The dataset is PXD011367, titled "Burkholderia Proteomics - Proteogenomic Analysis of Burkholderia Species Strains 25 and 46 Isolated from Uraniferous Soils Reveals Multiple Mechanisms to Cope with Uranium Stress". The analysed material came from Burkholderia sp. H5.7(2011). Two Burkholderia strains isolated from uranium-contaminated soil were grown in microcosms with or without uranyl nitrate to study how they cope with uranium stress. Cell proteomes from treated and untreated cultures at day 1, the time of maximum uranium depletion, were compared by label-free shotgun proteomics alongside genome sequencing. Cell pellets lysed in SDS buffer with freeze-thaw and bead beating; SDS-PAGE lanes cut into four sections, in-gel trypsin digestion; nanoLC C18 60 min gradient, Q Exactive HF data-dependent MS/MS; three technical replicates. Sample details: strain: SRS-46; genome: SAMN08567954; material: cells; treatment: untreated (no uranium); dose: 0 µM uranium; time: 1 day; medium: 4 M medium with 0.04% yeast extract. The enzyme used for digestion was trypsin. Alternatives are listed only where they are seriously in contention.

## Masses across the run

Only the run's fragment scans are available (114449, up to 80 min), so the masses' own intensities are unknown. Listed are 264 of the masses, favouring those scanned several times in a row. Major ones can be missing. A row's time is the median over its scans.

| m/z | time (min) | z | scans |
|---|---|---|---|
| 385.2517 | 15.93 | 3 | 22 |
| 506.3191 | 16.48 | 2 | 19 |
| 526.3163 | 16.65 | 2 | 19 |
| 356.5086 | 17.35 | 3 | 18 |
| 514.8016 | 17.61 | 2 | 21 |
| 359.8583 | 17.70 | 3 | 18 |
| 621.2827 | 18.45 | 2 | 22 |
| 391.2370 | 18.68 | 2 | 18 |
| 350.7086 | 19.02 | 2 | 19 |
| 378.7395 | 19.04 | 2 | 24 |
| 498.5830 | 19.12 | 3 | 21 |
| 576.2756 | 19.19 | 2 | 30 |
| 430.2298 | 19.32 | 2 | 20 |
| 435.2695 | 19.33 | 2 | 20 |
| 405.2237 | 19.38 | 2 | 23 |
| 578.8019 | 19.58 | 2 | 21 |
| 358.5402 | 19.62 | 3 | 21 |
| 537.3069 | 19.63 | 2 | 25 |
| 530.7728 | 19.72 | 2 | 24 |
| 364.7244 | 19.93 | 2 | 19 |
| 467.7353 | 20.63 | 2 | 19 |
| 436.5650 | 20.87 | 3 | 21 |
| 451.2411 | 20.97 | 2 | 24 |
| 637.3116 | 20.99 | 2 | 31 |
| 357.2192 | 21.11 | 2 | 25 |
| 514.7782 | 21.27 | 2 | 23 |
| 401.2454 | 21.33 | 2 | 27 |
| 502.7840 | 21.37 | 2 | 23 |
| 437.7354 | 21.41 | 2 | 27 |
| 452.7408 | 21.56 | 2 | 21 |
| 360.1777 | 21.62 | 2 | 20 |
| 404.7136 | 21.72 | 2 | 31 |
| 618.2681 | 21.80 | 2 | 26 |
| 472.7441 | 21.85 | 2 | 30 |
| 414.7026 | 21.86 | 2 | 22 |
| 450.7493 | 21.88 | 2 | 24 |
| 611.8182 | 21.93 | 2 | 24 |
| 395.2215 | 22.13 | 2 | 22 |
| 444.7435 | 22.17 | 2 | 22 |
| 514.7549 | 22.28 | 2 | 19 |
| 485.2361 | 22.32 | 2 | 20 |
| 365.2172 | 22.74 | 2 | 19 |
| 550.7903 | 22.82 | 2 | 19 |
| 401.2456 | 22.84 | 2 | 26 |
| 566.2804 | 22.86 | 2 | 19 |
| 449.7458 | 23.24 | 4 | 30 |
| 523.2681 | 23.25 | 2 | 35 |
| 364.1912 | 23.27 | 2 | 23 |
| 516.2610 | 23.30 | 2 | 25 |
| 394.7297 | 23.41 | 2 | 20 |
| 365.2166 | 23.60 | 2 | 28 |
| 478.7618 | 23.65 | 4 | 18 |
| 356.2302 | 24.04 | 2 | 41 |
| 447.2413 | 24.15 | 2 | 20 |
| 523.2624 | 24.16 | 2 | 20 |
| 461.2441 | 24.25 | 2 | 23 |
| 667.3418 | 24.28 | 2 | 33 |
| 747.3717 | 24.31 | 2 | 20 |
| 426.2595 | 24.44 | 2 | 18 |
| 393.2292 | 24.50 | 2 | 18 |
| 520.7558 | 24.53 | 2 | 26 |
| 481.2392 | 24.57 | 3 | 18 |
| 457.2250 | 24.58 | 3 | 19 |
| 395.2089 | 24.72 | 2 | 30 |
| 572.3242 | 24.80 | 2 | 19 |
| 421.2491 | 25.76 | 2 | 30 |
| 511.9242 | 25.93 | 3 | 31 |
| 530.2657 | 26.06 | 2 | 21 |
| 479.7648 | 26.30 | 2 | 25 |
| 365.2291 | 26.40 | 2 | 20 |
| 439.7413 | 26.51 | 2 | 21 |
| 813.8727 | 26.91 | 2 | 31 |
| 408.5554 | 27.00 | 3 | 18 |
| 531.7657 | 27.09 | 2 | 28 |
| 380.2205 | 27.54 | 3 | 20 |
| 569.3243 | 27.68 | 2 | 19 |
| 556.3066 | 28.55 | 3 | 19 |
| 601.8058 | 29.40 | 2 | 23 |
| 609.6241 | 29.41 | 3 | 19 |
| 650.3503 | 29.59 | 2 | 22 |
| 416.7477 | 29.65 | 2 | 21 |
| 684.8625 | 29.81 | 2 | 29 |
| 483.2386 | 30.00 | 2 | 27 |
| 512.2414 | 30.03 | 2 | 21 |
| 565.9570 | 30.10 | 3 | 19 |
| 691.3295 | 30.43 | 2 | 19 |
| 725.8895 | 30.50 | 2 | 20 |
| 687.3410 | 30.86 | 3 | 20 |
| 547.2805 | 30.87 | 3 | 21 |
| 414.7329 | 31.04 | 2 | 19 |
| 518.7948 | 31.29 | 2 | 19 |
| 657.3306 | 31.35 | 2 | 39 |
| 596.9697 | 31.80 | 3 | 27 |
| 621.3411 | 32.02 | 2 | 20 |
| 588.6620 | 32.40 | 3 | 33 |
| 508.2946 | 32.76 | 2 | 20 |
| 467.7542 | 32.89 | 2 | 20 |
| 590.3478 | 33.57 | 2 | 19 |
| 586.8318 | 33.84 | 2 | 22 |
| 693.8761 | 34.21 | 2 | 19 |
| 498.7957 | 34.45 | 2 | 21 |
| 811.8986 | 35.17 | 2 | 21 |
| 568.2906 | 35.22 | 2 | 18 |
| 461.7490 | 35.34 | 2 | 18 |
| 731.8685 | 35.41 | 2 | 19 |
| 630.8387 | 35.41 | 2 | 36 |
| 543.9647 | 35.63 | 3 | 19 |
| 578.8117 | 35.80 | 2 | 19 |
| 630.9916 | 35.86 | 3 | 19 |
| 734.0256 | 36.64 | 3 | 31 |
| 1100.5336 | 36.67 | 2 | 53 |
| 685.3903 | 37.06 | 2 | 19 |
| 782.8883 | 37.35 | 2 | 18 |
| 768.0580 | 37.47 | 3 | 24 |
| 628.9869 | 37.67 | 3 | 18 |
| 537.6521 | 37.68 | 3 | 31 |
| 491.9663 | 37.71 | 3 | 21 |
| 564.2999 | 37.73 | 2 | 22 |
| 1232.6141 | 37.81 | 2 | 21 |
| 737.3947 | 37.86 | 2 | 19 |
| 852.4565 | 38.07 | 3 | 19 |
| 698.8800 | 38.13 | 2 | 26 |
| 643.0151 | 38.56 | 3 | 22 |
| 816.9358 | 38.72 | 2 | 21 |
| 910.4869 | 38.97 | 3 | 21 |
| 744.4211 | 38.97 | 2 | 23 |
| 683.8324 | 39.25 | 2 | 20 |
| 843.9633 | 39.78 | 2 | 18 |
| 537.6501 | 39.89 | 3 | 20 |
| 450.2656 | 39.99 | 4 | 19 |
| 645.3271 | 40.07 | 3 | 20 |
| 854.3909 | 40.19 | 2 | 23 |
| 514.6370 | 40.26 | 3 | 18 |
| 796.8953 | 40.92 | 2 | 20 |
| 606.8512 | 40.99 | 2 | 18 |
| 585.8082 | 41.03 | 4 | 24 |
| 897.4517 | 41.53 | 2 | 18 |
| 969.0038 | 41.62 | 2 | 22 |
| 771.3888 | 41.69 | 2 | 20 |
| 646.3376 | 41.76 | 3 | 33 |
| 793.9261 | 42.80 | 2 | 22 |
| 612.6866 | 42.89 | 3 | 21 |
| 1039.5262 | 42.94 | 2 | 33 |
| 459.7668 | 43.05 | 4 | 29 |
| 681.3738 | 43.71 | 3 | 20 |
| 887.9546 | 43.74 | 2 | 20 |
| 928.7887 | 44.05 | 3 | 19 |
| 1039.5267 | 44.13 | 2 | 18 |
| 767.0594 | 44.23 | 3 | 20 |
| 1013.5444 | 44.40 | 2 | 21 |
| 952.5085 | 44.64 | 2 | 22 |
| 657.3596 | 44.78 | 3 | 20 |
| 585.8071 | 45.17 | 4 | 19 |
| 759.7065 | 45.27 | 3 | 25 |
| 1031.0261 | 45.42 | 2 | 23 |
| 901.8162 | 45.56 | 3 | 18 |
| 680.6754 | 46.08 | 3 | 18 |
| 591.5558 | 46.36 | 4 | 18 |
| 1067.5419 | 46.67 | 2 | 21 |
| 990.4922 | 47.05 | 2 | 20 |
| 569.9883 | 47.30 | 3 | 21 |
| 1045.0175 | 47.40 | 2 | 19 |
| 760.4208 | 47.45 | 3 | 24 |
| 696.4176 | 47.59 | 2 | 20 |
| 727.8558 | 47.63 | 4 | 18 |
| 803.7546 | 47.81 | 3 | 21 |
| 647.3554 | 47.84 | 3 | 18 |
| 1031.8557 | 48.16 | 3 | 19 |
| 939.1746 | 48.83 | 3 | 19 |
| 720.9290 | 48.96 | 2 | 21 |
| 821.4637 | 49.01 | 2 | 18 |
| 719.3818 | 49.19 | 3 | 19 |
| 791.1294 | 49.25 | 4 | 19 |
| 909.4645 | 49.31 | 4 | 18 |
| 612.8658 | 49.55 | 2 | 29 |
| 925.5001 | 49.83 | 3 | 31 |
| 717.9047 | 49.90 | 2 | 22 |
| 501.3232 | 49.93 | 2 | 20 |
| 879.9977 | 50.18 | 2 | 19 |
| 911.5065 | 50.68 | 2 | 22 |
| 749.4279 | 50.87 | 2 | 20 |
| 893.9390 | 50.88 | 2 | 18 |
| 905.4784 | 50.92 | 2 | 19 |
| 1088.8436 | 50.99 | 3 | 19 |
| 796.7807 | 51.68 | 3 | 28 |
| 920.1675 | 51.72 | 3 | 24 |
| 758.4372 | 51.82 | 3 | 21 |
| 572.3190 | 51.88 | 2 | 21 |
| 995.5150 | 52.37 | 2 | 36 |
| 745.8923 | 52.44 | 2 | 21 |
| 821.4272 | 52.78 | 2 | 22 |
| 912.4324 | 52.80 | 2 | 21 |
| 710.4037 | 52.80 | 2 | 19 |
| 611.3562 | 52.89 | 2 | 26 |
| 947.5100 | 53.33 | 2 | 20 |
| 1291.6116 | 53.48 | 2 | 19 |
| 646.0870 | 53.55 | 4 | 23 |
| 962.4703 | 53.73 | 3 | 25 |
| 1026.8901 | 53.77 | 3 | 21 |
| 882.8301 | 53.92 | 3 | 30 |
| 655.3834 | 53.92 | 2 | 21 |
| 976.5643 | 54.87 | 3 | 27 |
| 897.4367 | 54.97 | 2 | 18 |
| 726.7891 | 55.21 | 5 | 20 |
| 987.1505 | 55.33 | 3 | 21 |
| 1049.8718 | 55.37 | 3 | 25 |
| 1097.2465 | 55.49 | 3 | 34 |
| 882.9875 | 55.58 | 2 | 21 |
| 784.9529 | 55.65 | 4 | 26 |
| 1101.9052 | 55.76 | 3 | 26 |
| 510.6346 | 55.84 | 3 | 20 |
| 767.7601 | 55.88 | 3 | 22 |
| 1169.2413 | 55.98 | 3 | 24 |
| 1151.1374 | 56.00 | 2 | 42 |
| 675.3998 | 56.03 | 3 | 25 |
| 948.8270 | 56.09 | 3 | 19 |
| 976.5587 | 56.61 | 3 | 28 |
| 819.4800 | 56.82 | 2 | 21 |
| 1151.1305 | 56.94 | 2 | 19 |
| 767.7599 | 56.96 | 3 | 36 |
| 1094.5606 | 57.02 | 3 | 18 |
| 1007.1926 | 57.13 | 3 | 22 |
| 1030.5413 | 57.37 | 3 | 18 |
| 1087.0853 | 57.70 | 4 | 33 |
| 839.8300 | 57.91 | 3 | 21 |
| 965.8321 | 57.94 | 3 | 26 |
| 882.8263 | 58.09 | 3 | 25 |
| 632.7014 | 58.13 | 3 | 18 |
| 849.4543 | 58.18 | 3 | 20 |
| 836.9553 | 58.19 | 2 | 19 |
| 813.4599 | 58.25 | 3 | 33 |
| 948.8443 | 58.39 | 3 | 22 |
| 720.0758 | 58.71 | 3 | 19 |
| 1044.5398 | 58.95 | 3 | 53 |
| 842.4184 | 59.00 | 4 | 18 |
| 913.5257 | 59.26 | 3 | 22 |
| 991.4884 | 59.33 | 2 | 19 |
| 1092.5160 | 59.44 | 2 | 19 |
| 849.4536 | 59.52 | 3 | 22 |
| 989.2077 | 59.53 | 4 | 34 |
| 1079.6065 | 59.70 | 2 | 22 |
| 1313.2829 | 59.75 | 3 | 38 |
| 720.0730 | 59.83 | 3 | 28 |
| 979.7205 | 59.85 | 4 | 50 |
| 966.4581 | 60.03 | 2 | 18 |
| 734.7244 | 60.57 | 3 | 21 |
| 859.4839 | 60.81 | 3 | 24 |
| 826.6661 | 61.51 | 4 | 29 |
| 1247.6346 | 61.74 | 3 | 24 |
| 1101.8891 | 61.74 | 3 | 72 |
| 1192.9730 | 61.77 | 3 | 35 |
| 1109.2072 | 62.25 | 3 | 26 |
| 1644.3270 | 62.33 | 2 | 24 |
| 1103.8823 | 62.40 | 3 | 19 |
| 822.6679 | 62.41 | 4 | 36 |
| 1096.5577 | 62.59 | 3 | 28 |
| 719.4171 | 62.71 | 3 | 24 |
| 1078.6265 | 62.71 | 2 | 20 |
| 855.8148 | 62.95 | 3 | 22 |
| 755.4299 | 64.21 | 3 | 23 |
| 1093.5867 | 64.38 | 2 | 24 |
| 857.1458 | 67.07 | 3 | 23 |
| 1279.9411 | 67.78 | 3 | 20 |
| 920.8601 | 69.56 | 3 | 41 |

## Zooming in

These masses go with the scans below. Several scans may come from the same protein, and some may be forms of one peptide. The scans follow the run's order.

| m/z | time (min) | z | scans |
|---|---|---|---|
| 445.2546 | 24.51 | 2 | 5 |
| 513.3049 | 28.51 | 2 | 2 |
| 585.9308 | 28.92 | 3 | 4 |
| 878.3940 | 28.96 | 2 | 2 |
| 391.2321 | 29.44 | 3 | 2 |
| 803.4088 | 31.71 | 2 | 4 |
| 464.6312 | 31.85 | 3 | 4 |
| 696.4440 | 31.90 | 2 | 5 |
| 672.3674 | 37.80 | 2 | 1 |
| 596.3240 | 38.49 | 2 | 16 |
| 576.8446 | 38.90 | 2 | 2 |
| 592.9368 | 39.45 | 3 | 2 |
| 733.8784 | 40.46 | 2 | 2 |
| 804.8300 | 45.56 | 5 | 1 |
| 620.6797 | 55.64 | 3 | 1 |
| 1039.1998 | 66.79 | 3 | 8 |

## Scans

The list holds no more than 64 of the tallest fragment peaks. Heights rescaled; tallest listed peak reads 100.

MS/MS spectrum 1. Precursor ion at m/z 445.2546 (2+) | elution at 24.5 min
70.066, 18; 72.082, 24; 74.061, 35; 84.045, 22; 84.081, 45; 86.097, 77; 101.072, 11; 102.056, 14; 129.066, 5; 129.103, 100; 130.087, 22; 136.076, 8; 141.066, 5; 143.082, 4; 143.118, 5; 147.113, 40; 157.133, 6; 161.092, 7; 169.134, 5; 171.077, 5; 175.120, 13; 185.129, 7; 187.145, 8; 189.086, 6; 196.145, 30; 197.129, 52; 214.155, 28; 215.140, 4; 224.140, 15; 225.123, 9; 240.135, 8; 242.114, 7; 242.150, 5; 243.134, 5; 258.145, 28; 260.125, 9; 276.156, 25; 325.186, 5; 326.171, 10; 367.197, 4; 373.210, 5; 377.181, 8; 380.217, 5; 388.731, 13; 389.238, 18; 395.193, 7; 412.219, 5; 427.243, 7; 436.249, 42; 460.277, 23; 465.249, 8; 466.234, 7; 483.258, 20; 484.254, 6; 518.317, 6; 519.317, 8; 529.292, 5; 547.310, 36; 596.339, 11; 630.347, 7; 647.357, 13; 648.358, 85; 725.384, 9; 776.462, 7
Peak identities:
- y(1), 147.113
- y(2), 276.156
- y(3), 389.238
- y(4), 460.277
- y(5), 547.310
- y(6), 648.358
- b(2), 242.150
- y(1)-H2O, 129.103
- y(1)-NH3, 130.087
- y(2)-H2O, 258.145
- y(6)-H2O, 630.347
- b(2)-H2O, 224.140
- b(2)-NH3, 225.123
- b(3)-H2O, 325.186
- b(3)-NH3, 326.171
- b(4)-H2O, 412.219
- b(5)-H2O, 483.258
- b(6)-H2O, 596.339
- b(7)-H2O, 725.384
- a(1), 101.072
- a(2), 214.155
- parent-H2O 2+, 436.249
- internal AL-CO, 157.133
- internal TS-CO, 161.092
- internal TS-H2O, 171.077
- internal AL, 185.129
- internal LT-CO, 187.145
- internal TS, 189.086
- internal LT-H2O, 197.129
- internal LT, 215.140
- internal TSA-H2O, 242.114
- internal LE, 243.134
- internal TSA, 260.125
- internal LTSA, 373.210
- imm. T, 74.061
- imm. E-H2O, 84.045
- imm. K-NH3, 84.081
- imm. L/I, 86.097
- imm. E, 102.056
Interpretation: QLTSALEK
Confidence: high

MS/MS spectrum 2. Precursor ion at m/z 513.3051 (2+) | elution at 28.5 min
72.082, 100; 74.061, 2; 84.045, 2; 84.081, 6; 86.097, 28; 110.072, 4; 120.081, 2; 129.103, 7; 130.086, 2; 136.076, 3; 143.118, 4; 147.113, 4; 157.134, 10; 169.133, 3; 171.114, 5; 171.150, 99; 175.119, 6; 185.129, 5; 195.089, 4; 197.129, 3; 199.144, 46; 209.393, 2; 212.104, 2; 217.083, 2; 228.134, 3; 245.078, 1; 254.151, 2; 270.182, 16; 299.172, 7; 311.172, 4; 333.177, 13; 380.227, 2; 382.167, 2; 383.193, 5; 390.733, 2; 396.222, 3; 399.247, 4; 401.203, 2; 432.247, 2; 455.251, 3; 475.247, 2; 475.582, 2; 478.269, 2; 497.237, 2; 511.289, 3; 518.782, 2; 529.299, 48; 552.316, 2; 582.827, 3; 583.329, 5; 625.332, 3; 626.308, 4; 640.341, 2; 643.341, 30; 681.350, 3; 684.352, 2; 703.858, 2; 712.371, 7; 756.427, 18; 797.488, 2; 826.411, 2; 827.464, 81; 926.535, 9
Peak identities:
- y(1), 147.113
- y(3), 333.177
- y(4), 432.247
- y(5), 529.299
- y(6), 643.341
- y(7), 756.427
- y(8), 827.464
- y(9), 926.535
- b(2), 199.144
- b(3), 270.182
- y(1)-H2O, 129.103
- y(1)-NH3, 130.086
- y(5)-H2O, 511.289
- y(6)-H2O, 625.332
- a(2), 171.150
- internal VA-CO, 143.118
- internal AI-CO, 157.134
- internal PV-CO, 169.133
- internal VA, 171.114
- internal AI, 185.129
- internal PV, 197.129
- internal NP, 212.104
- internal IN, 228.134
- internal PVG, 254.151
- internal AIN, 299.172
- internal NPV, 311.172
- internal PVGE, 383.193
- internal AINP, 396.222
- imm. V, 72.082
- imm. E-H2O, 84.045
- imm. K-NH3, 84.081
- imm. L/I, 86.097
Interpretation: VVAINPVGEK
Confidence: high

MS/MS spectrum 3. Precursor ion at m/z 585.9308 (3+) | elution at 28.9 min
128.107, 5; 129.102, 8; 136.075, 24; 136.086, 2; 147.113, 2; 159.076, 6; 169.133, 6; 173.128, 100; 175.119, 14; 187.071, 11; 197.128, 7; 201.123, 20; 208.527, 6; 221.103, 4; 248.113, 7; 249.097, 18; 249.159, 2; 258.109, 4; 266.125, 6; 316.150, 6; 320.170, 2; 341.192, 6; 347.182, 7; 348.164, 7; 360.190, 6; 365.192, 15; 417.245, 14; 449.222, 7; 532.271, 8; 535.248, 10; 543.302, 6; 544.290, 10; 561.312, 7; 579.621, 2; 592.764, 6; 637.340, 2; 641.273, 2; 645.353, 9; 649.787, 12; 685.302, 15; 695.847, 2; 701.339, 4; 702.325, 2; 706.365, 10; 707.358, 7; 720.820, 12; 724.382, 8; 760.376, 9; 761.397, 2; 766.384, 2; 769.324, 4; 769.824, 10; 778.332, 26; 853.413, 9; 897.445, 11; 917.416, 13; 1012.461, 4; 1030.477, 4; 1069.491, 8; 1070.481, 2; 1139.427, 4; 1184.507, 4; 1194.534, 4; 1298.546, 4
Peak identities:
- y(1), 175.119
- y(3), 417.245
- y(4), 532.271
- y(5), 645.353
- y(6), 760.376
- y(7), 897.445
- y(7) 2+, 449.222
- y(8), 1012.461
- y(9), 1069.491
- y(9) 2+, 535.248
- y(10), 1184.507
- y(10) 2+, 592.764
- y(11), 1298.546
- y(11) 2+, 649.787
- y(12) 2+, 685.302
- y(13) 2+, 720.820
- y(14) 2+, 778.332
- b(2), 201.123
- b(3), 316.150
- y(11)-NH3 2+, 641.273
- y(14)-H2O 2+, 769.324
- y(14)-NH3 2+, 769.824
- a(2), 173.128
- internal DA-CO, 159.076
- internal DA, 187.071
- internal DAA, 258.109
Interpretation: TVDAANDGDHDIDLER
Confidence: high
Looks chimeric with: QHVPVYISENM[Oxidation]VGHK, charge 3, m/z 585.29; its peaks: y(1) 147.113, b(2) 266.125, y(3) 341.192, b(3) 365.192, b(5) 561.312, y(6) 701.339, y(8) 917.416

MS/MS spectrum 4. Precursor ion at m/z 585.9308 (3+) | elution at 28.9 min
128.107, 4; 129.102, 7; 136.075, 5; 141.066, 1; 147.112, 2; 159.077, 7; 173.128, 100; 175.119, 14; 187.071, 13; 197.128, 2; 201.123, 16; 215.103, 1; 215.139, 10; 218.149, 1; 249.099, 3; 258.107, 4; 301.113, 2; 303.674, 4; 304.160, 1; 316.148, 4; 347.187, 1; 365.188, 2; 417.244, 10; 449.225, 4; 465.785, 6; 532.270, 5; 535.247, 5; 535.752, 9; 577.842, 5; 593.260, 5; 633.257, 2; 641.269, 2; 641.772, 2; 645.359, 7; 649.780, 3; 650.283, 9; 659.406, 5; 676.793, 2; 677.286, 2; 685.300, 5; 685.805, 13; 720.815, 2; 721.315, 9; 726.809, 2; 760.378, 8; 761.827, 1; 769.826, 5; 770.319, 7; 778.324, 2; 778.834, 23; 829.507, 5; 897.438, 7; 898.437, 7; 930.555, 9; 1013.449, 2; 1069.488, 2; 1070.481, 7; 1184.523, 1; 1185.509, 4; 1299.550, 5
The same precursor as scan 3 and at about the same time. The peaks in common include that scan's y(7) 2+, y(9), y(9) 2+, y(10), y(11) 2+, y(12) 2+, y(13) 2+ and y(14) 2+.
Peak identities:
- y(1), 175.119
- y(2), 304.160
- y(3), 417.244
- y(4), 532.270
- y(5), 645.359
- y(6), 760.378
- y(7), 897.438
- y(7) 2+, 449.225
- y(9), 1069.488
- y(9) 2+, 535.247
- y(10), 1184.523
- y(11) 2+, 649.780
- y(12) 2+, 685.300
- y(13) 2+, 720.815
- y(14) 2+, 778.324
- b(2), 201.123
- b(3), 316.148
- b(14) 2+, 726.809
- y(11)-NH3 2+, 641.269
- y(12)-NH3 2+, 676.793
- y(14)-NH3 2+, 769.826
- a(2), 173.128
- internal DA-CO, 159.077
- internal DA, 187.071
- internal VD, 215.103
- internal DAA, 258.107
- internal AND, 301.113
- y(11)-NH3 2+ iso1, 641.772
- y(7) iso1, 898.437
Interpretation: TVDAANDGDHDIDLER
Confidence: high

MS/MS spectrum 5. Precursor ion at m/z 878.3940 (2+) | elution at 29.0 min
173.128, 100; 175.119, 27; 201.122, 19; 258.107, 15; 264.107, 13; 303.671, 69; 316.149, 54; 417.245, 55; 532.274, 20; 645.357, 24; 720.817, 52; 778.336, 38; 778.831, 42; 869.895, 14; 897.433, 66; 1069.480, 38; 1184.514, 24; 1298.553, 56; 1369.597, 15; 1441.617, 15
The same neutral mass as scan 3, in a different charge state and at about the same time. Recurring here: that scan's y(4), y(5), y(7), y(9), y(10), y(11), y(13) 2+ and y(14) 2+.
Peak identities:
- y(1), 175.119
- y(3), 417.245
- y(4), 532.274
- y(5), 645.357
- y(7), 897.433
- y(9), 1069.480
- y(10), 1184.514
- y(11), 1298.553
- y(12), 1369.597
- y(13) 2+, 720.817
- y(14) 2+, 778.336
- b(2), 201.122
- b(3), 316.149
- a(2), 173.128
- internal DAA, 258.107
- y(14) 2+ iso1, 778.831
Interpretation: TVDAANDGDHDIDLER
Confidence: high

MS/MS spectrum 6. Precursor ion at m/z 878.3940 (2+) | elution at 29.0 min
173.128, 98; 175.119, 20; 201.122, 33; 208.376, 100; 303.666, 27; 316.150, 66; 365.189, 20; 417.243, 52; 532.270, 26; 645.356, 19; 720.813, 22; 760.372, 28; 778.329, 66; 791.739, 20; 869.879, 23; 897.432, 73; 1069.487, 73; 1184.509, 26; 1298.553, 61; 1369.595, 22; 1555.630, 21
Same precursor as scan 5 and at about the same time. Recurring here: that scan's y(5), y(7), y(9), y(10), y(11), y(12), y(13) 2+ and y(14) 2+.
Peak identities:
- y(1), 175.119
- y(3), 417.243
- y(4), 532.270
- y(5), 645.356
- y(6), 760.372
- y(7), 897.432
- y(9), 1069.487
- y(10), 1184.509
- y(11), 1298.553
- y(12), 1369.595
- y(13) 2+, 720.813
- y(14), 1555.630
- y(14) 2+, 778.329
- b(2), 201.122
- b(3), 316.150
- a(2), 173.128
- parent-NH3 2+, 869.879
Interpretation: TVDAANDGDHDIDLER
Confidence: high

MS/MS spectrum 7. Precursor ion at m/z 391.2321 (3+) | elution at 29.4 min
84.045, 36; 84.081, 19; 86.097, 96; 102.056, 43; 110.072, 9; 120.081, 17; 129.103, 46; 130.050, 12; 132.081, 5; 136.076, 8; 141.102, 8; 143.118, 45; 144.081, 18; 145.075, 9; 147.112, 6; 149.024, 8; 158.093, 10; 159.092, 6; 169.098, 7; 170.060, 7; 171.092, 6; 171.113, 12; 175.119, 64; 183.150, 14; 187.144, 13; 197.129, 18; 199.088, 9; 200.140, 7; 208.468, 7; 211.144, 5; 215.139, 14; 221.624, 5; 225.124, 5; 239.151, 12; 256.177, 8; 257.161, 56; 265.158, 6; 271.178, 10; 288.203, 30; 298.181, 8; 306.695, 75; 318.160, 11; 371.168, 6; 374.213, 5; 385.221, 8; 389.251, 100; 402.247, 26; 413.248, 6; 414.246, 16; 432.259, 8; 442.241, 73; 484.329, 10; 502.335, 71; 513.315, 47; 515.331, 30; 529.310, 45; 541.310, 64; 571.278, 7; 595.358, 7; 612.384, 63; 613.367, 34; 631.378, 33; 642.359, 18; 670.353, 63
Peak identities:
- y(1), 175.119
- y(2), 288.203
- y(3), 389.251
- y(4), 502.335
- y(5), 631.378
- b(2), 256.177
- b(3), 385.221
- b(4), 442.241
- b(4) 2+, 221.624
- b(5), 541.310
- b(6), 670.353
- y(1)-NH3, 158.093
- y(2)-NH3, 271.178
- y(4)-H2O, 484.329
- y(5)-H2O, 613.367
- b(2)-NH3, 239.151
- b(2)-NH3 2+, 120.081
- a(4), 414.246
- a(5), 513.315
- a(6), 642.359
- internal LT-CO, 187.144
- internal LT-H2O, 197.129
- internal LT, 215.139
- imm. E-H2O, 84.045
- imm. L/I, 86.097
- imm. E, 102.056
Interpretation: VREGVELTLR
Confidence: high

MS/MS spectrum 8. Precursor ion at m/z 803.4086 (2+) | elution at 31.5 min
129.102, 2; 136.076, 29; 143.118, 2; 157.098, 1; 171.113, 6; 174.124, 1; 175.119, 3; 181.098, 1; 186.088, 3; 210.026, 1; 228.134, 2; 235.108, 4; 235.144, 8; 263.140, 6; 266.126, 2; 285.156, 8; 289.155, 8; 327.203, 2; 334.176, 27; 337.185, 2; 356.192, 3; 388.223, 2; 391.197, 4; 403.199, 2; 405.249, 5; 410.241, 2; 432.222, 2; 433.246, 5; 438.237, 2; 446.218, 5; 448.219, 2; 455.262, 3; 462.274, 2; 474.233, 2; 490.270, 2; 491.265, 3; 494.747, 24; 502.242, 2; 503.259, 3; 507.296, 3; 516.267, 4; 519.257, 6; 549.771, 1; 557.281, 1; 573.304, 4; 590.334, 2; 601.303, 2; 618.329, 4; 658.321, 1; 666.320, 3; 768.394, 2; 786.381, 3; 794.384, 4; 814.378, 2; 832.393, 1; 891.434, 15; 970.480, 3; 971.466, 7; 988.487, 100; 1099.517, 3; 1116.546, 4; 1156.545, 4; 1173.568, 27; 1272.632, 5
Peak identities:
- y(1), 175.119
- y(3), 432.222
- y(4), 503.259
- y(5), 666.320
- y(7), 794.384
- y(8), 891.434
- y(8) 2+, 446.218
- y(9), 988.487
- y(9) 2+, 494.747
- y(10), 1116.546
- y(11), 1173.568
- y(12), 1272.632
- b(2), 171.113
- b(3), 334.176
- b(4), 433.246
- b(5), 490.270
- b(6), 618.329
- y(9)-H2O, 970.480
- y(9)-NH3, 971.466
- y(10)-NH3, 1099.517
- y(10)-H2O 2+, 549.771
- y(11)-NH3, 1156.545
- b(6)-NH3, 601.303
- a(2), 143.118
- a(4), 405.249
- a(5), 462.274
- a(6), 590.334
- internal VG-CO, 129.102
- internal VG, 157.098
- internal GQ, 186.088
- internal AY, 235.108
- internal YV-CO, 235.144
- internal YV, 263.140
- internal VGQ, 285.156
- internal AYVG, 391.197
- internal YVGQ, 448.219
- imm. Y, 136.076
Interpretation: VAYVGQPPGAYAQER
Confidence: high

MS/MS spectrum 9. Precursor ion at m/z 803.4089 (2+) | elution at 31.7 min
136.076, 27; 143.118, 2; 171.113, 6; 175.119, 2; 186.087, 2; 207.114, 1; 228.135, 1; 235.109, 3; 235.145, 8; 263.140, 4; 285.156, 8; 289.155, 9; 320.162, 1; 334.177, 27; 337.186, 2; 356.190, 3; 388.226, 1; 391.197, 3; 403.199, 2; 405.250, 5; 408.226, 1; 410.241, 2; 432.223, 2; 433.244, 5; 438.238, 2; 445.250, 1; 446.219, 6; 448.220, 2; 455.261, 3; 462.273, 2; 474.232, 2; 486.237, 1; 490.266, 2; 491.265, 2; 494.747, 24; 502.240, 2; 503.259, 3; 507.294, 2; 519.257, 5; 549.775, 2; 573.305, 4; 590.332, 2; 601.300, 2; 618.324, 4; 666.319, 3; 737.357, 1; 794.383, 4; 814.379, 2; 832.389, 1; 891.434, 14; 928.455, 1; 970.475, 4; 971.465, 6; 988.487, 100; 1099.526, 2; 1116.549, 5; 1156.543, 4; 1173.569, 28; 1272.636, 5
The same precursor as scan 8 and at about the same time. Recurring here: scan 8's y(7), y(8), y(8) 2+, y(9), y(9) 2+, y(10), y(11) and y(12).
Peak identities:
- y(1), 175.119
- y(3), 432.223
- y(4), 503.259
- y(5), 666.319
- y(6), 737.357
- y(7), 794.383
- y(8), 891.434
- y(8) 2+, 446.219
- y(9), 988.487
- y(9) 2+, 494.747
- y(10), 1116.549
- y(11), 1173.569
- y(12), 1272.636
- b(2), 171.113
- b(3), 334.177
- b(4), 433.244
- b(5), 490.266
- b(6), 618.324
- y(4)-NH3, 486.237
- y(9)-H2O, 970.475
- y(9)-NH3, 971.465
- y(10)-NH3, 1099.526
- y(10)-H2O 2+, 549.775
- y(11)-NH3, 1156.543
- b(6)-NH3, 601.300
- a(2), 143.118
- a(4), 405.250
- a(5), 462.273
- a(6), 590.332
- internal GQ, 186.087
- internal AY-CO, 207.114
- internal AY, 235.109
- internal YV-CO, 235.145
- internal YV, 263.140
- internal VGQ, 285.156
- internal YVG, 320.162
- internal AYVG, 391.197
- internal YVGQ, 448.220
- imm. Y, 136.076
Interpretation: VAYVGQPPGAYAQER
Confidence: high

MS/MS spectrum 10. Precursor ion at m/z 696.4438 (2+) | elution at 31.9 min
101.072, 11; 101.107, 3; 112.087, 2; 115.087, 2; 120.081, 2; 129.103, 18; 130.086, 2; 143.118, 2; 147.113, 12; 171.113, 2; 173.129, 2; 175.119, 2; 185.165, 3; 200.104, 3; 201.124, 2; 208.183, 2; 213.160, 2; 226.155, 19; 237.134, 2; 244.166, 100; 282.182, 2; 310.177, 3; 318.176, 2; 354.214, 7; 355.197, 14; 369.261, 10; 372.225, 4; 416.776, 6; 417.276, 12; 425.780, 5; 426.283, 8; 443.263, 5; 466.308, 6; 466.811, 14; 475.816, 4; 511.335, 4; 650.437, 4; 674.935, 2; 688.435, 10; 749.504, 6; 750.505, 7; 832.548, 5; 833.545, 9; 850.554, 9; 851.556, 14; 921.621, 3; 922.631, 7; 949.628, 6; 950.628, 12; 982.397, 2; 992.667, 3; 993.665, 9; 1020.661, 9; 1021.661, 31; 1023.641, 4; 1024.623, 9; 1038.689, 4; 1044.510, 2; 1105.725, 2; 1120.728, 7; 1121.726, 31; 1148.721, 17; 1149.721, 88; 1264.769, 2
Peak identities:
- y(1), 147.113
- y(2), 244.166
- y(3), 372.225
- y(4), 443.263
- b(2), 213.160
- b(3), 369.261
- b(6), 650.437
- b(7), 749.504
- b(8), 850.554
- b(8) 2+, 425.780
- b(9), 949.628
- b(10), 1020.661
- b(11), 1148.721
- y(1)-H2O, 129.103
- y(1)-NH3, 130.086
- y(2)-H2O, 226.155
- y(3)-H2O, 354.214
- y(3)-NH3, 355.197
- b(8)-H2O, 832.548
- b(8)-H2O 2+, 416.776
- a(2), 185.165
- a(9), 921.621
- a(10), 992.667
- a(11), 1120.728
- internal PAL, 282.182
- imm. Q, 101.072
- imm. K, 101.107
- imm. R-NH3, 112.087
Interpretation: VLRPALVTVAQPK
Confidence: high

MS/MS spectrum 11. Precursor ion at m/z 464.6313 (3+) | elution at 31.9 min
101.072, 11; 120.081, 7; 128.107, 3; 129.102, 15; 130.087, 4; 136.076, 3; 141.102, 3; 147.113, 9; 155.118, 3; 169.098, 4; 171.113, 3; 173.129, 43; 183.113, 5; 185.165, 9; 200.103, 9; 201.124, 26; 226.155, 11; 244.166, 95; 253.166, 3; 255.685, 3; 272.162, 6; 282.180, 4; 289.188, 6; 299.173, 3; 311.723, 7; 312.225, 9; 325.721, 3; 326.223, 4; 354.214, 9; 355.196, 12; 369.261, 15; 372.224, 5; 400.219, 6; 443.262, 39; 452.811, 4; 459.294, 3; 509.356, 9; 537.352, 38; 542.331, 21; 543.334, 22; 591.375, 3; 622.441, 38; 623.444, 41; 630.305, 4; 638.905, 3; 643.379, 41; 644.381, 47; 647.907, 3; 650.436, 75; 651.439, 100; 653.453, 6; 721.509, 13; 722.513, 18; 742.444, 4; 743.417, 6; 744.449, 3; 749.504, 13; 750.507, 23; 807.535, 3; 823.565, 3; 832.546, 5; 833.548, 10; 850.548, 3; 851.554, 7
Same neutral mass as scan 10, in a different charge state and at about the same time. Recurring here: scan 10's b(3), b(6), b(7), b(8), y(1), y(2), y(3) and y(4).
Peak identities:
- y(1), 147.113
- y(2), 244.166
- y(3), 372.224
- y(4), 443.262
- y(5), 542.331
- y(6), 643.379
- y(7), 742.444
- b(3), 369.261
- b(5), 537.352
- b(6), 650.436
- b(6) 2+, 325.721
- b(7), 749.504
- b(8), 850.548
- y(1)-H2O, 129.102
- y(1)-NH3, 130.087
- y(2)-H2O, 226.155
- y(3)-H2O, 354.214
- y(3)-NH3, 355.196
- b(8)-H2O, 832.546
- a(2), 185.165
- a(5), 509.356
- a(6), 622.441
- a(7), 721.509
- internal PA-CO, 141.102
- internal PA, 169.098
- internal VA, 171.113
- internal VT-CO, 173.129
- internal VT-H2O, 183.113
- internal AQ, 200.103
- internal VT, 201.124
- internal TVA, 272.162
- internal PAL, 282.180
- internal VAQ, 299.173
- internal TVAQ, 400.219
- imm. Q, 101.072
Interpretation: VLRPALVTVAQPK
Confidence: high

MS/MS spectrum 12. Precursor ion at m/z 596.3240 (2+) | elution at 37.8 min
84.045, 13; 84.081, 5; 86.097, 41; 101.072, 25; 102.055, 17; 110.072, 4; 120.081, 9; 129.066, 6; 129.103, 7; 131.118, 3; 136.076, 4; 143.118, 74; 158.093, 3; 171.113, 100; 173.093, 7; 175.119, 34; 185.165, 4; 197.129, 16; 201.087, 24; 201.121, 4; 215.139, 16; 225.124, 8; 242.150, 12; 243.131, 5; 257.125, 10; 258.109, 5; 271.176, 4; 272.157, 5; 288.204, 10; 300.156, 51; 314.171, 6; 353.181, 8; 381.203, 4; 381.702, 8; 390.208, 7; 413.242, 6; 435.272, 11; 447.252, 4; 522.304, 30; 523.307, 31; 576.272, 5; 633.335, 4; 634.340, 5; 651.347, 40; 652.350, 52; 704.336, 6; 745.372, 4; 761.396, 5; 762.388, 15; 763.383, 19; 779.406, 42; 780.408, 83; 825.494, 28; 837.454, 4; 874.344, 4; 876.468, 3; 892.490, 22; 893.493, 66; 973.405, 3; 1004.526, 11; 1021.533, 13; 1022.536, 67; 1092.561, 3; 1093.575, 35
Peak identities:
- y(1), 175.119
- y(2), 288.204
- y(3), 435.272
- y(4), 522.304
- y(5), 651.347
- y(6), 779.406
- y(6) 2+, 390.208
- y(7), 892.490
- y(8), 1021.533
- y(9), 1092.561
- b(2), 171.113
- b(3), 300.156
- b(4), 413.242
- y(1)-NH3, 158.093
- y(2)-NH3, 271.176
- y(5)-H2O, 633.335
- y(6)-H2O, 761.396
- y(6)-H2O 2+, 381.203
- a(2), 143.118
- internal AE-CO, 173.093
- internal AE, 201.087
- internal LQ, 242.150
- internal QE, 258.109
- internal AEL, 314.171
- imm. E-H2O, 84.045
- imm. L/I, 86.097
- imm. Q, 101.072
- imm. E, 102.055
- imm. F, 120.081
Interpretation: VAELQESFLR
Confidence: high

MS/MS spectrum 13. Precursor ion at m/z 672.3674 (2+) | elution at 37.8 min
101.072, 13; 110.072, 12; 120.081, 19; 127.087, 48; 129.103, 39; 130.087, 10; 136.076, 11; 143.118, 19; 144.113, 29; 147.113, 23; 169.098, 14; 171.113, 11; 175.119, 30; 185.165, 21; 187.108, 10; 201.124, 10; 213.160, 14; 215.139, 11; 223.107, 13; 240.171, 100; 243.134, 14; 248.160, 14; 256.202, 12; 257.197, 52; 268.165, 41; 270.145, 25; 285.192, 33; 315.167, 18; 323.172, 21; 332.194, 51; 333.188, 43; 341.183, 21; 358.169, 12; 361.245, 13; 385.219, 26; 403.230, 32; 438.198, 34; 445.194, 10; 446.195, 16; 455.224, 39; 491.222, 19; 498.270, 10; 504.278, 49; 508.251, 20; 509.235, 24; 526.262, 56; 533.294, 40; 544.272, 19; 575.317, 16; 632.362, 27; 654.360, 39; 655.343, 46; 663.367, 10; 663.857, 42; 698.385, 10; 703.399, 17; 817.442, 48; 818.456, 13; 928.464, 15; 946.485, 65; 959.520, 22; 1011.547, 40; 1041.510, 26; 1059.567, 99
Peak identities:
- y(1), 175.119
- y(3), 333.188
- y(9), 959.520
- b(3), 385.219
- b(6), 698.385
- b(9), 1011.547
- y(6)-NH3 2+, 315.167
- b(6)-NH3 2+, 341.183
- parent-H2O 2+, 663.367
- parent-NH3 2+, 663.857
Interpretation: RLDLAEVVDASR
Confidence: low
Other contenders: RLDIAEVVDASR [low]
The I/L forms fit the peaks equally well.

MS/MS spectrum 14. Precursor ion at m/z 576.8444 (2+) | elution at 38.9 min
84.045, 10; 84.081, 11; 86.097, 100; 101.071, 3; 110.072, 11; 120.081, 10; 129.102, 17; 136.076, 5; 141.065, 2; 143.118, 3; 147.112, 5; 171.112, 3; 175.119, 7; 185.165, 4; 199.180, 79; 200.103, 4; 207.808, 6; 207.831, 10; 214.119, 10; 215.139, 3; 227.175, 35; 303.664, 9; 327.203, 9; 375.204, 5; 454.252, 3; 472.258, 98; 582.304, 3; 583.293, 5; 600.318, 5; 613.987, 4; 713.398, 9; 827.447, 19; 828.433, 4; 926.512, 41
Peak identities:
- y(1), 147.112
- y(3), 375.204
- y(4), 472.258
- y(5), 600.318
- y(6), 713.398
- y(7), 827.447
- y(8), 926.512
- b(2), 227.175
- y(1)-H2O, 129.102
- y(5)-NH3, 583.293
- a(2), 199.180
- internal VN, 214.119
- internal IVN, 327.203
- imm. Q-NH3, 84.045
- imm. K-NH3, 84.081
- imm. L/I, 86.097
- imm. Q, 101.071
Interpretation: IIVNLQPPMK
Confidence: high

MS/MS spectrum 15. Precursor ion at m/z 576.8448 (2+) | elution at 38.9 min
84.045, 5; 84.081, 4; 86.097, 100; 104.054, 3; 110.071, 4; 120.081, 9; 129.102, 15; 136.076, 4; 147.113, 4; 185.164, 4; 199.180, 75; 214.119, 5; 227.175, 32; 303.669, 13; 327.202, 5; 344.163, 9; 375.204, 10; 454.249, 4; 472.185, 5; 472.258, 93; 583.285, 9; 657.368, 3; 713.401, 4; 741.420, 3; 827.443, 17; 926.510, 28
The same precursor as scan 14 and at about the same time. Recurring here: scan 14's b(2), y(1), y(3), y(4), y(6), y(7) and y(8).
Peak identities:
- y(1), 147.113
- y(3), 375.204
- y(4), 472.258
- y(6), 713.401
- y(7), 827.443
- y(8), 926.510
- b(2), 227.175
- y(1)-H2O, 129.102
- y(4)-H2O, 454.249
- y(5)-NH3, 583.285
- a(2), 199.180
- internal VN, 214.119
- internal IVN, 327.202
- imm. Q-NH3, 84.045
- imm. K-NH3, 84.081
- imm. L/I, 86.097
- imm. M, 104.054
Interpretation: IIVNLQPPMK
Confidence: high

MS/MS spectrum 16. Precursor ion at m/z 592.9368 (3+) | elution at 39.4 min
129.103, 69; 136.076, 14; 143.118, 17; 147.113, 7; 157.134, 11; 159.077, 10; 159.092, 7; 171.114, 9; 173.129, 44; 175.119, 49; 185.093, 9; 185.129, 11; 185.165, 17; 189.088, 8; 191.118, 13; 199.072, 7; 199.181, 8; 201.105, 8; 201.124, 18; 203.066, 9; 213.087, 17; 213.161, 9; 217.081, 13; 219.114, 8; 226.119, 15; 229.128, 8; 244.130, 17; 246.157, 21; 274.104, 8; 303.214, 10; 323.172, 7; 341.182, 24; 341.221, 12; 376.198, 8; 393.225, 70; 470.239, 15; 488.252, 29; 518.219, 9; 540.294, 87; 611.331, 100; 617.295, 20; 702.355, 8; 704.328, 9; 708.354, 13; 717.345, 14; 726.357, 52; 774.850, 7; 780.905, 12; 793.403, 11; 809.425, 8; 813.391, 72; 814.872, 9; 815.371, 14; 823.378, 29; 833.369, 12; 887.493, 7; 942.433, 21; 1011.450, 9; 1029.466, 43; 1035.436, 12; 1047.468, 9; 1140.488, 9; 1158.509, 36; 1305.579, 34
Peak identities:
- y(1), 175.119
- y(2), 246.157
- y(3), 393.225
- y(4), 540.294
- y(5), 611.331
- y(6), 726.357
- y(7), 813.391
- y(8), 942.433
- y(9), 1029.466
- y(10), 1158.509
- y(11), 1305.579
- y(12) 2+, 717.345
- y(13) 2+, 774.850
- y(14) 2+, 823.378
- y(2)-NH3, 229.128
- y(3)-NH3, 376.198
- y(6)-H2O, 708.354
- y(9)-H2O, 1011.450
- y(10)-H2O, 1140.488
- y(14)-NH3 2+, 814.872
- a(2), 201.105
- internal PD-CO, 185.093
- internal ES-CO, 189.088
- internal AF-CO, 191.118
- internal ES-H2O, 199.072
- internal SD, 203.066
- internal PD, 213.087
- internal ES, 217.081
- internal AF, 219.114
- internal DK, 244.130
- internal SDA, 274.104
- internal PDK, 341.182
- internal PDKF, 488.252
- internal PDKFE, 617.295
- internal PDKFES, 704.328
- y(14)-NH3 2+ iso1, 815.371
Interpretation: MPDKFESESDAFFAR
Confidence: high

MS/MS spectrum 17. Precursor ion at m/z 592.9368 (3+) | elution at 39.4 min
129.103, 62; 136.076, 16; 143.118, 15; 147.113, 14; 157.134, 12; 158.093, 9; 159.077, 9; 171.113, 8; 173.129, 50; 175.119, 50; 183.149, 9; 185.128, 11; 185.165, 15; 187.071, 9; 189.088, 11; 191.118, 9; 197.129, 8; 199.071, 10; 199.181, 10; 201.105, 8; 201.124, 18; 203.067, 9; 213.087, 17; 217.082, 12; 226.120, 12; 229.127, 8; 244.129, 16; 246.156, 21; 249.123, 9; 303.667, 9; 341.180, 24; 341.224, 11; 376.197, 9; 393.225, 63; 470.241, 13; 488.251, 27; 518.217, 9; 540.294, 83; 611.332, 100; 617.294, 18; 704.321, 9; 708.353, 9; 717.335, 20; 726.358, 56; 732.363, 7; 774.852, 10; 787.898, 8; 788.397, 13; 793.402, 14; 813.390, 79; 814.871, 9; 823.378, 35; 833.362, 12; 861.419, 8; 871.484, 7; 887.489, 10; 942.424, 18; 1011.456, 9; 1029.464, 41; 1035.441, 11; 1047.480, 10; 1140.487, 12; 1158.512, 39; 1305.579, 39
The same precursor as scan 16 and at about the same time. The peaks in common include scan 16's y(7), y(8), y(9), y(10), y(11), y(12) 2+, y(13) 2+ and y(14) 2+.
Peak identities:
- y(1), 175.119
- y(2), 246.156
- y(3), 393.225
- y(4), 540.294
- y(5), 611.332
- y(6), 726.358
- y(7), 813.390
- y(8), 942.424
- y(9), 1029.464
- y(10), 1158.512
- y(11), 1305.579
- y(12) 2+, 717.335
- y(13) 2+, 774.852
- y(14) 2+, 823.378
- y(1)-NH3, 158.093
- y(2)-NH3, 229.127
- y(3)-NH3, 376.197
- y(6)-H2O, 708.353
- y(9)-H2O, 1011.456
- y(10)-H2O, 1140.487
- y(14)-NH3 2+, 814.871
- a(2), 201.105
- internal DA-CO, 159.077
- internal DA, 187.071
- internal ES-CO, 189.088
- internal ES-H2O, 199.071
- internal SD, 203.067
- internal PD, 213.087
- internal ES, 217.082
- internal DK, 244.129
- internal PDK, 341.180
- internal PDKF, 488.251
- internal PDKFE, 617.294
- internal PDKFES, 704.321
Interpretation: MPDKFESESDAFFAR
Confidence: high

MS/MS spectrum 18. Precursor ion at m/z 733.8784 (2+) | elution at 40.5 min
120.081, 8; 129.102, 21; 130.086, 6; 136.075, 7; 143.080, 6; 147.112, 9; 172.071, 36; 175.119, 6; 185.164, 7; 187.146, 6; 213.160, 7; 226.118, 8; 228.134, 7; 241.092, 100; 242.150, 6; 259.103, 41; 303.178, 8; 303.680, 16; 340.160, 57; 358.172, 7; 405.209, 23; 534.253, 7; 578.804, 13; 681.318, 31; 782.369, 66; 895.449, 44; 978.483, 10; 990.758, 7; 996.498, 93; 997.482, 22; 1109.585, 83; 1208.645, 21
Peak identities:
- y(1), 147.112
- y(4), 405.209
- y(5), 534.253
- y(6), 681.318
- y(7), 782.369
- y(8), 895.449
- y(9), 996.498
- y(10), 1109.585
- y(11), 1208.645
- b(2), 172.071
- b(3), 259.103
- b(4), 358.172
- y(1)-H2O, 129.102
- y(1)-NH3, 130.086
- y(9)-H2O, 978.483
- b(3)-H2O, 241.092
- b(4)-H2O, 340.160
- internal VL-CO, 185.164
- internal VL, 213.160
- imm. F, 120.081
Interpretation: NGSVLTLTFENGSK
Confidence: high

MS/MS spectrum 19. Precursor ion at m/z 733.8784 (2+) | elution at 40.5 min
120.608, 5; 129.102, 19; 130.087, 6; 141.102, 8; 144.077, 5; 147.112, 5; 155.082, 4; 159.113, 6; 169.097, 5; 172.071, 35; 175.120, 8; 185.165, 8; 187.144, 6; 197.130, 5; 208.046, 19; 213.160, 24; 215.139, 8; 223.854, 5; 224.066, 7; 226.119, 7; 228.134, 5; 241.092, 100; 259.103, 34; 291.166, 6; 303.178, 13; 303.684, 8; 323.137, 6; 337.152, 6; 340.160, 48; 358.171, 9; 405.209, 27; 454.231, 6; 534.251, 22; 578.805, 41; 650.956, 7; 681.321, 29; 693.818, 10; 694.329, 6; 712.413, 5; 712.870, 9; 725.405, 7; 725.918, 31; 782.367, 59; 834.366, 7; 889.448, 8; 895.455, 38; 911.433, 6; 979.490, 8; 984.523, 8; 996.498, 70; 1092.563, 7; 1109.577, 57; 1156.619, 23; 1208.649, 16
Same precursor as scan 18 and at about the same time. Recurring here: scan 18's y(4), y(5), y(6), y(7), y(8), y(9), y(10) and y(11).
Peak identities:
- y(1), 147.112
- y(3), 291.166
- y(4), 405.209
- y(5), 534.251
- y(6), 681.321
- y(7), 782.367
- y(8), 895.455
- y(9), 996.498
- y(10), 1109.577
- y(11), 1208.649
- b(2), 172.071
- b(3), 259.103
- b(4), 358.171
- y(1)-H2O, 129.102
- y(1)-NH3, 130.087
- y(10)-NH3, 1092.563
- b(3)-H2O, 241.092
- b(4)-H2O, 340.160
- b(5)-NH3, 454.231
- a(2), 144.077
- internal VL-CO, 185.165
- internal LT-CO, 187.144
- internal LT-H2O, 197.130
- internal VL, 213.160
- internal LT, 215.139
Interpretation: NGSVLTLTFENGSK
Confidence: high

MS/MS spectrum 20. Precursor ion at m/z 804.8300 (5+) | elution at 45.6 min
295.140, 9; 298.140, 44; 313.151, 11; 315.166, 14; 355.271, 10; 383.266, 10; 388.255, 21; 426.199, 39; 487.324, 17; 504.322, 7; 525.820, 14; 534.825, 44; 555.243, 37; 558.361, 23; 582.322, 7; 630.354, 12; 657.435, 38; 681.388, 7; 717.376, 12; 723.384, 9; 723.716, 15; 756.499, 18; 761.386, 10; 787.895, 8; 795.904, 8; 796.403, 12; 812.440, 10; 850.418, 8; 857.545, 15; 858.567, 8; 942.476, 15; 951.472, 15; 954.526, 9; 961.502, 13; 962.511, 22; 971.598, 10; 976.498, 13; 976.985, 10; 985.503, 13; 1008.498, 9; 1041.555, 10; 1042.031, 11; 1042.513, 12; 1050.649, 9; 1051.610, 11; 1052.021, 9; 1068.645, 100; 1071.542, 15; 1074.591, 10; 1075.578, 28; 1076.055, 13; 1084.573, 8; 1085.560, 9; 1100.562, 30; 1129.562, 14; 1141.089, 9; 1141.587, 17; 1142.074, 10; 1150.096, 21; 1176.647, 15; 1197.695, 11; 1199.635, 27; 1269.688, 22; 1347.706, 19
Peak identities:
- y(3), 388.255
- y(4), 487.324
- y(5), 558.361
- y(6), 657.435
- y(7), 756.499
- y(8), 857.545
- y(9), 971.598
- y(10), 1068.645
- y(10) 2+, 534.825
- y(11), 1197.695
- b(4), 383.266
- b(12), 1269.688
- b(20) 2+, 1084.573
- b(20) 3+, 723.384
- b(21) 2+, 1150.096
- b(22) 2+, 1199.635
- y(10)-H2O, 1050.649
- y(10)-NH3, 1051.610
- y(10)-H2O 2+, 525.820
- y(18)-H2O 2+, 961.502
- b(20)-H2O 2+, 1075.578
- b(20)-NH3 2+, 1076.055
- b(21)-H2O 2+, 1141.089
- b(21)-NH3 2+, 1141.587
- a(4), 355.271
- internal PNT-H2O, 295.140
- internal PAE, 298.140
- internal PNT, 313.151
- internal GEK, 315.166
- internal PAEQ, 426.199
- internal PAEQE, 555.243
- internal PNTVVA, 582.322
- b(20) 3+ iso1, 723.716
Interpretation: VVAINPVGEKFDPHQHQAISMVPAEQEPNTVVAVLQK
Confidence: fairly high

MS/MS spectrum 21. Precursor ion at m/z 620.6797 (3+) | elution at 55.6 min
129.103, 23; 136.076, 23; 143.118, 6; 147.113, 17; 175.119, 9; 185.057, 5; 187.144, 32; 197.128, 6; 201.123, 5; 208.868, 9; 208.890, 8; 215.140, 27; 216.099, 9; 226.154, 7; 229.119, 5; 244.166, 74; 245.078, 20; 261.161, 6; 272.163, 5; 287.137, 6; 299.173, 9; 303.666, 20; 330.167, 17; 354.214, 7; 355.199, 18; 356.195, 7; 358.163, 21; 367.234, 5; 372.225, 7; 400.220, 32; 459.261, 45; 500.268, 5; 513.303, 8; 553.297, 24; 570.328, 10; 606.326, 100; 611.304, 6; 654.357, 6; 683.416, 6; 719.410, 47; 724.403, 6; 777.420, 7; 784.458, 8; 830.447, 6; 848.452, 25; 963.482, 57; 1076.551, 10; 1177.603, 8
Peak identities:
- y(1), 147.113
- y(2), 244.166
- y(3), 372.225
- y(4), 459.261
- y(5), 606.326
- y(5) 2+, 303.666
- y(6), 719.410
- y(7), 848.452
- y(8), 963.482
- y(10), 1177.603
- b(2), 215.140
- b(4), 400.220
- b(5), 513.303
- b(6), 570.328
- b(7), 683.416
- b(8), 784.458
- y(1)-H2O, 129.103
- y(2)-H2O, 226.154
- y(3)-H2O, 354.214
- y(3)-NH3, 355.199
- y(7)-H2O, 830.447
- b(2)-H2O, 197.128
- b(6)-NH3, 553.297
- a(2), 187.144
- internal LD-CO, 201.123
- internal TN, 216.099
- internal LD, 229.119
- internal DE, 245.078
- internal LF, 261.161
- internal GIT, 272.163
- internal TNA, 287.137
- internal NAL, 299.173
- internal TLD, 330.167
- internal NALG, 356.195
- internal LDE, 358.163
Interpretation: LTNALGITLDELFSQPK
Confidence: high

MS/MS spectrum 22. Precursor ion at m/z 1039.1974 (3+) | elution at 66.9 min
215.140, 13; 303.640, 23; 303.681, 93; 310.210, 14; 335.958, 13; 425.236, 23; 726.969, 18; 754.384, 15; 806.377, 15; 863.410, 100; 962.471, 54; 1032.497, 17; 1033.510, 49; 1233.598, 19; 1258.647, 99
Peak identities:
- y(8), 806.377
- y(9), 863.410
- y(10), 962.471
- y(11), 1033.510
- y(13), 1233.598
- b(9), 1032.497
- b(11), 1258.647
- internal LPV, 310.210
- internal PVLD, 425.236
Interpretation: FAIESFAEHLLPVLDSLEAAVGDTSGDLAK
Confidence: low

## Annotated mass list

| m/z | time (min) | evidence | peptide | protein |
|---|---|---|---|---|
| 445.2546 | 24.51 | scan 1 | QLTSALEK | grpE |
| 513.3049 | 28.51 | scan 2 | VVAINPVGEK | grpE |
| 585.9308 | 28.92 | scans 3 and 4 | TVDAANDGDHDIDLER | cyaY |
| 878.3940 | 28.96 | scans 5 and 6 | TVDAANDGDHDIDLER | cyaY |
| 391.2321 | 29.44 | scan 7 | VREGVELTLR | grpE |
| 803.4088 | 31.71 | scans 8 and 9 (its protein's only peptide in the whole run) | VAYVGQPPGAYAQER | Quinone oxidoreductase (A0A2S8IU33) (rests on one peptide) |
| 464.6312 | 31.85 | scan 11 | VLRPALVTVAQPK | grpE |
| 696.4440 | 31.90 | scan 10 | VLRPALVTVAQPK | grpE |
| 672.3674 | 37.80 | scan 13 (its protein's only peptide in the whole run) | RLDLAEVVDASR (I or L uncertain) | greB (rests on one peptide) |
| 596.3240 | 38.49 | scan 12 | VAELQESFLR | grpE |
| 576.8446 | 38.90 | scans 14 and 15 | IIVNLQPPMK | cyaY |
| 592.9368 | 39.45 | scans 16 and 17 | MPDKFESESDAFFAR | tmk |
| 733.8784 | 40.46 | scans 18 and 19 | NGSVLTLTFENGSK | cyaY |
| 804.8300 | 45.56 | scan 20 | VVAINPVGEKFDPHQHQAISMVPAEQEPNTVVAVLQK | grpE |
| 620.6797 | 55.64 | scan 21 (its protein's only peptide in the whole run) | LTNALGITLDELFSQPK | DNA-binding protein (A0A2S8IRT2) (rests on one peptide) |
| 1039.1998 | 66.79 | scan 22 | FAIESFAEHLLPVLDSLEAAVGDTSGDLAK (uncertain) | grpE, if the peptide is right |

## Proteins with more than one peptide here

- Scans 1, 2, 7, 10, 11, 12 and 20: 6 peptides of Protein GrpE (grpE, A0A1R1J432, Burkholderia ubonensis). These scans cover residues 44-53, 105-122, 125-161 and 169-181 of its 181 residues. Scan 22 may belong here too.
- Scans 3, 4, 5, 6, 14, 15, 18 and 19: 3 peptides of Iron-sulfur cluster assembly protein CyaY (cyaY, A0AA88Z8E6, Burkholderia cepacia). These scans cover residues 20-59 of its 108 residues.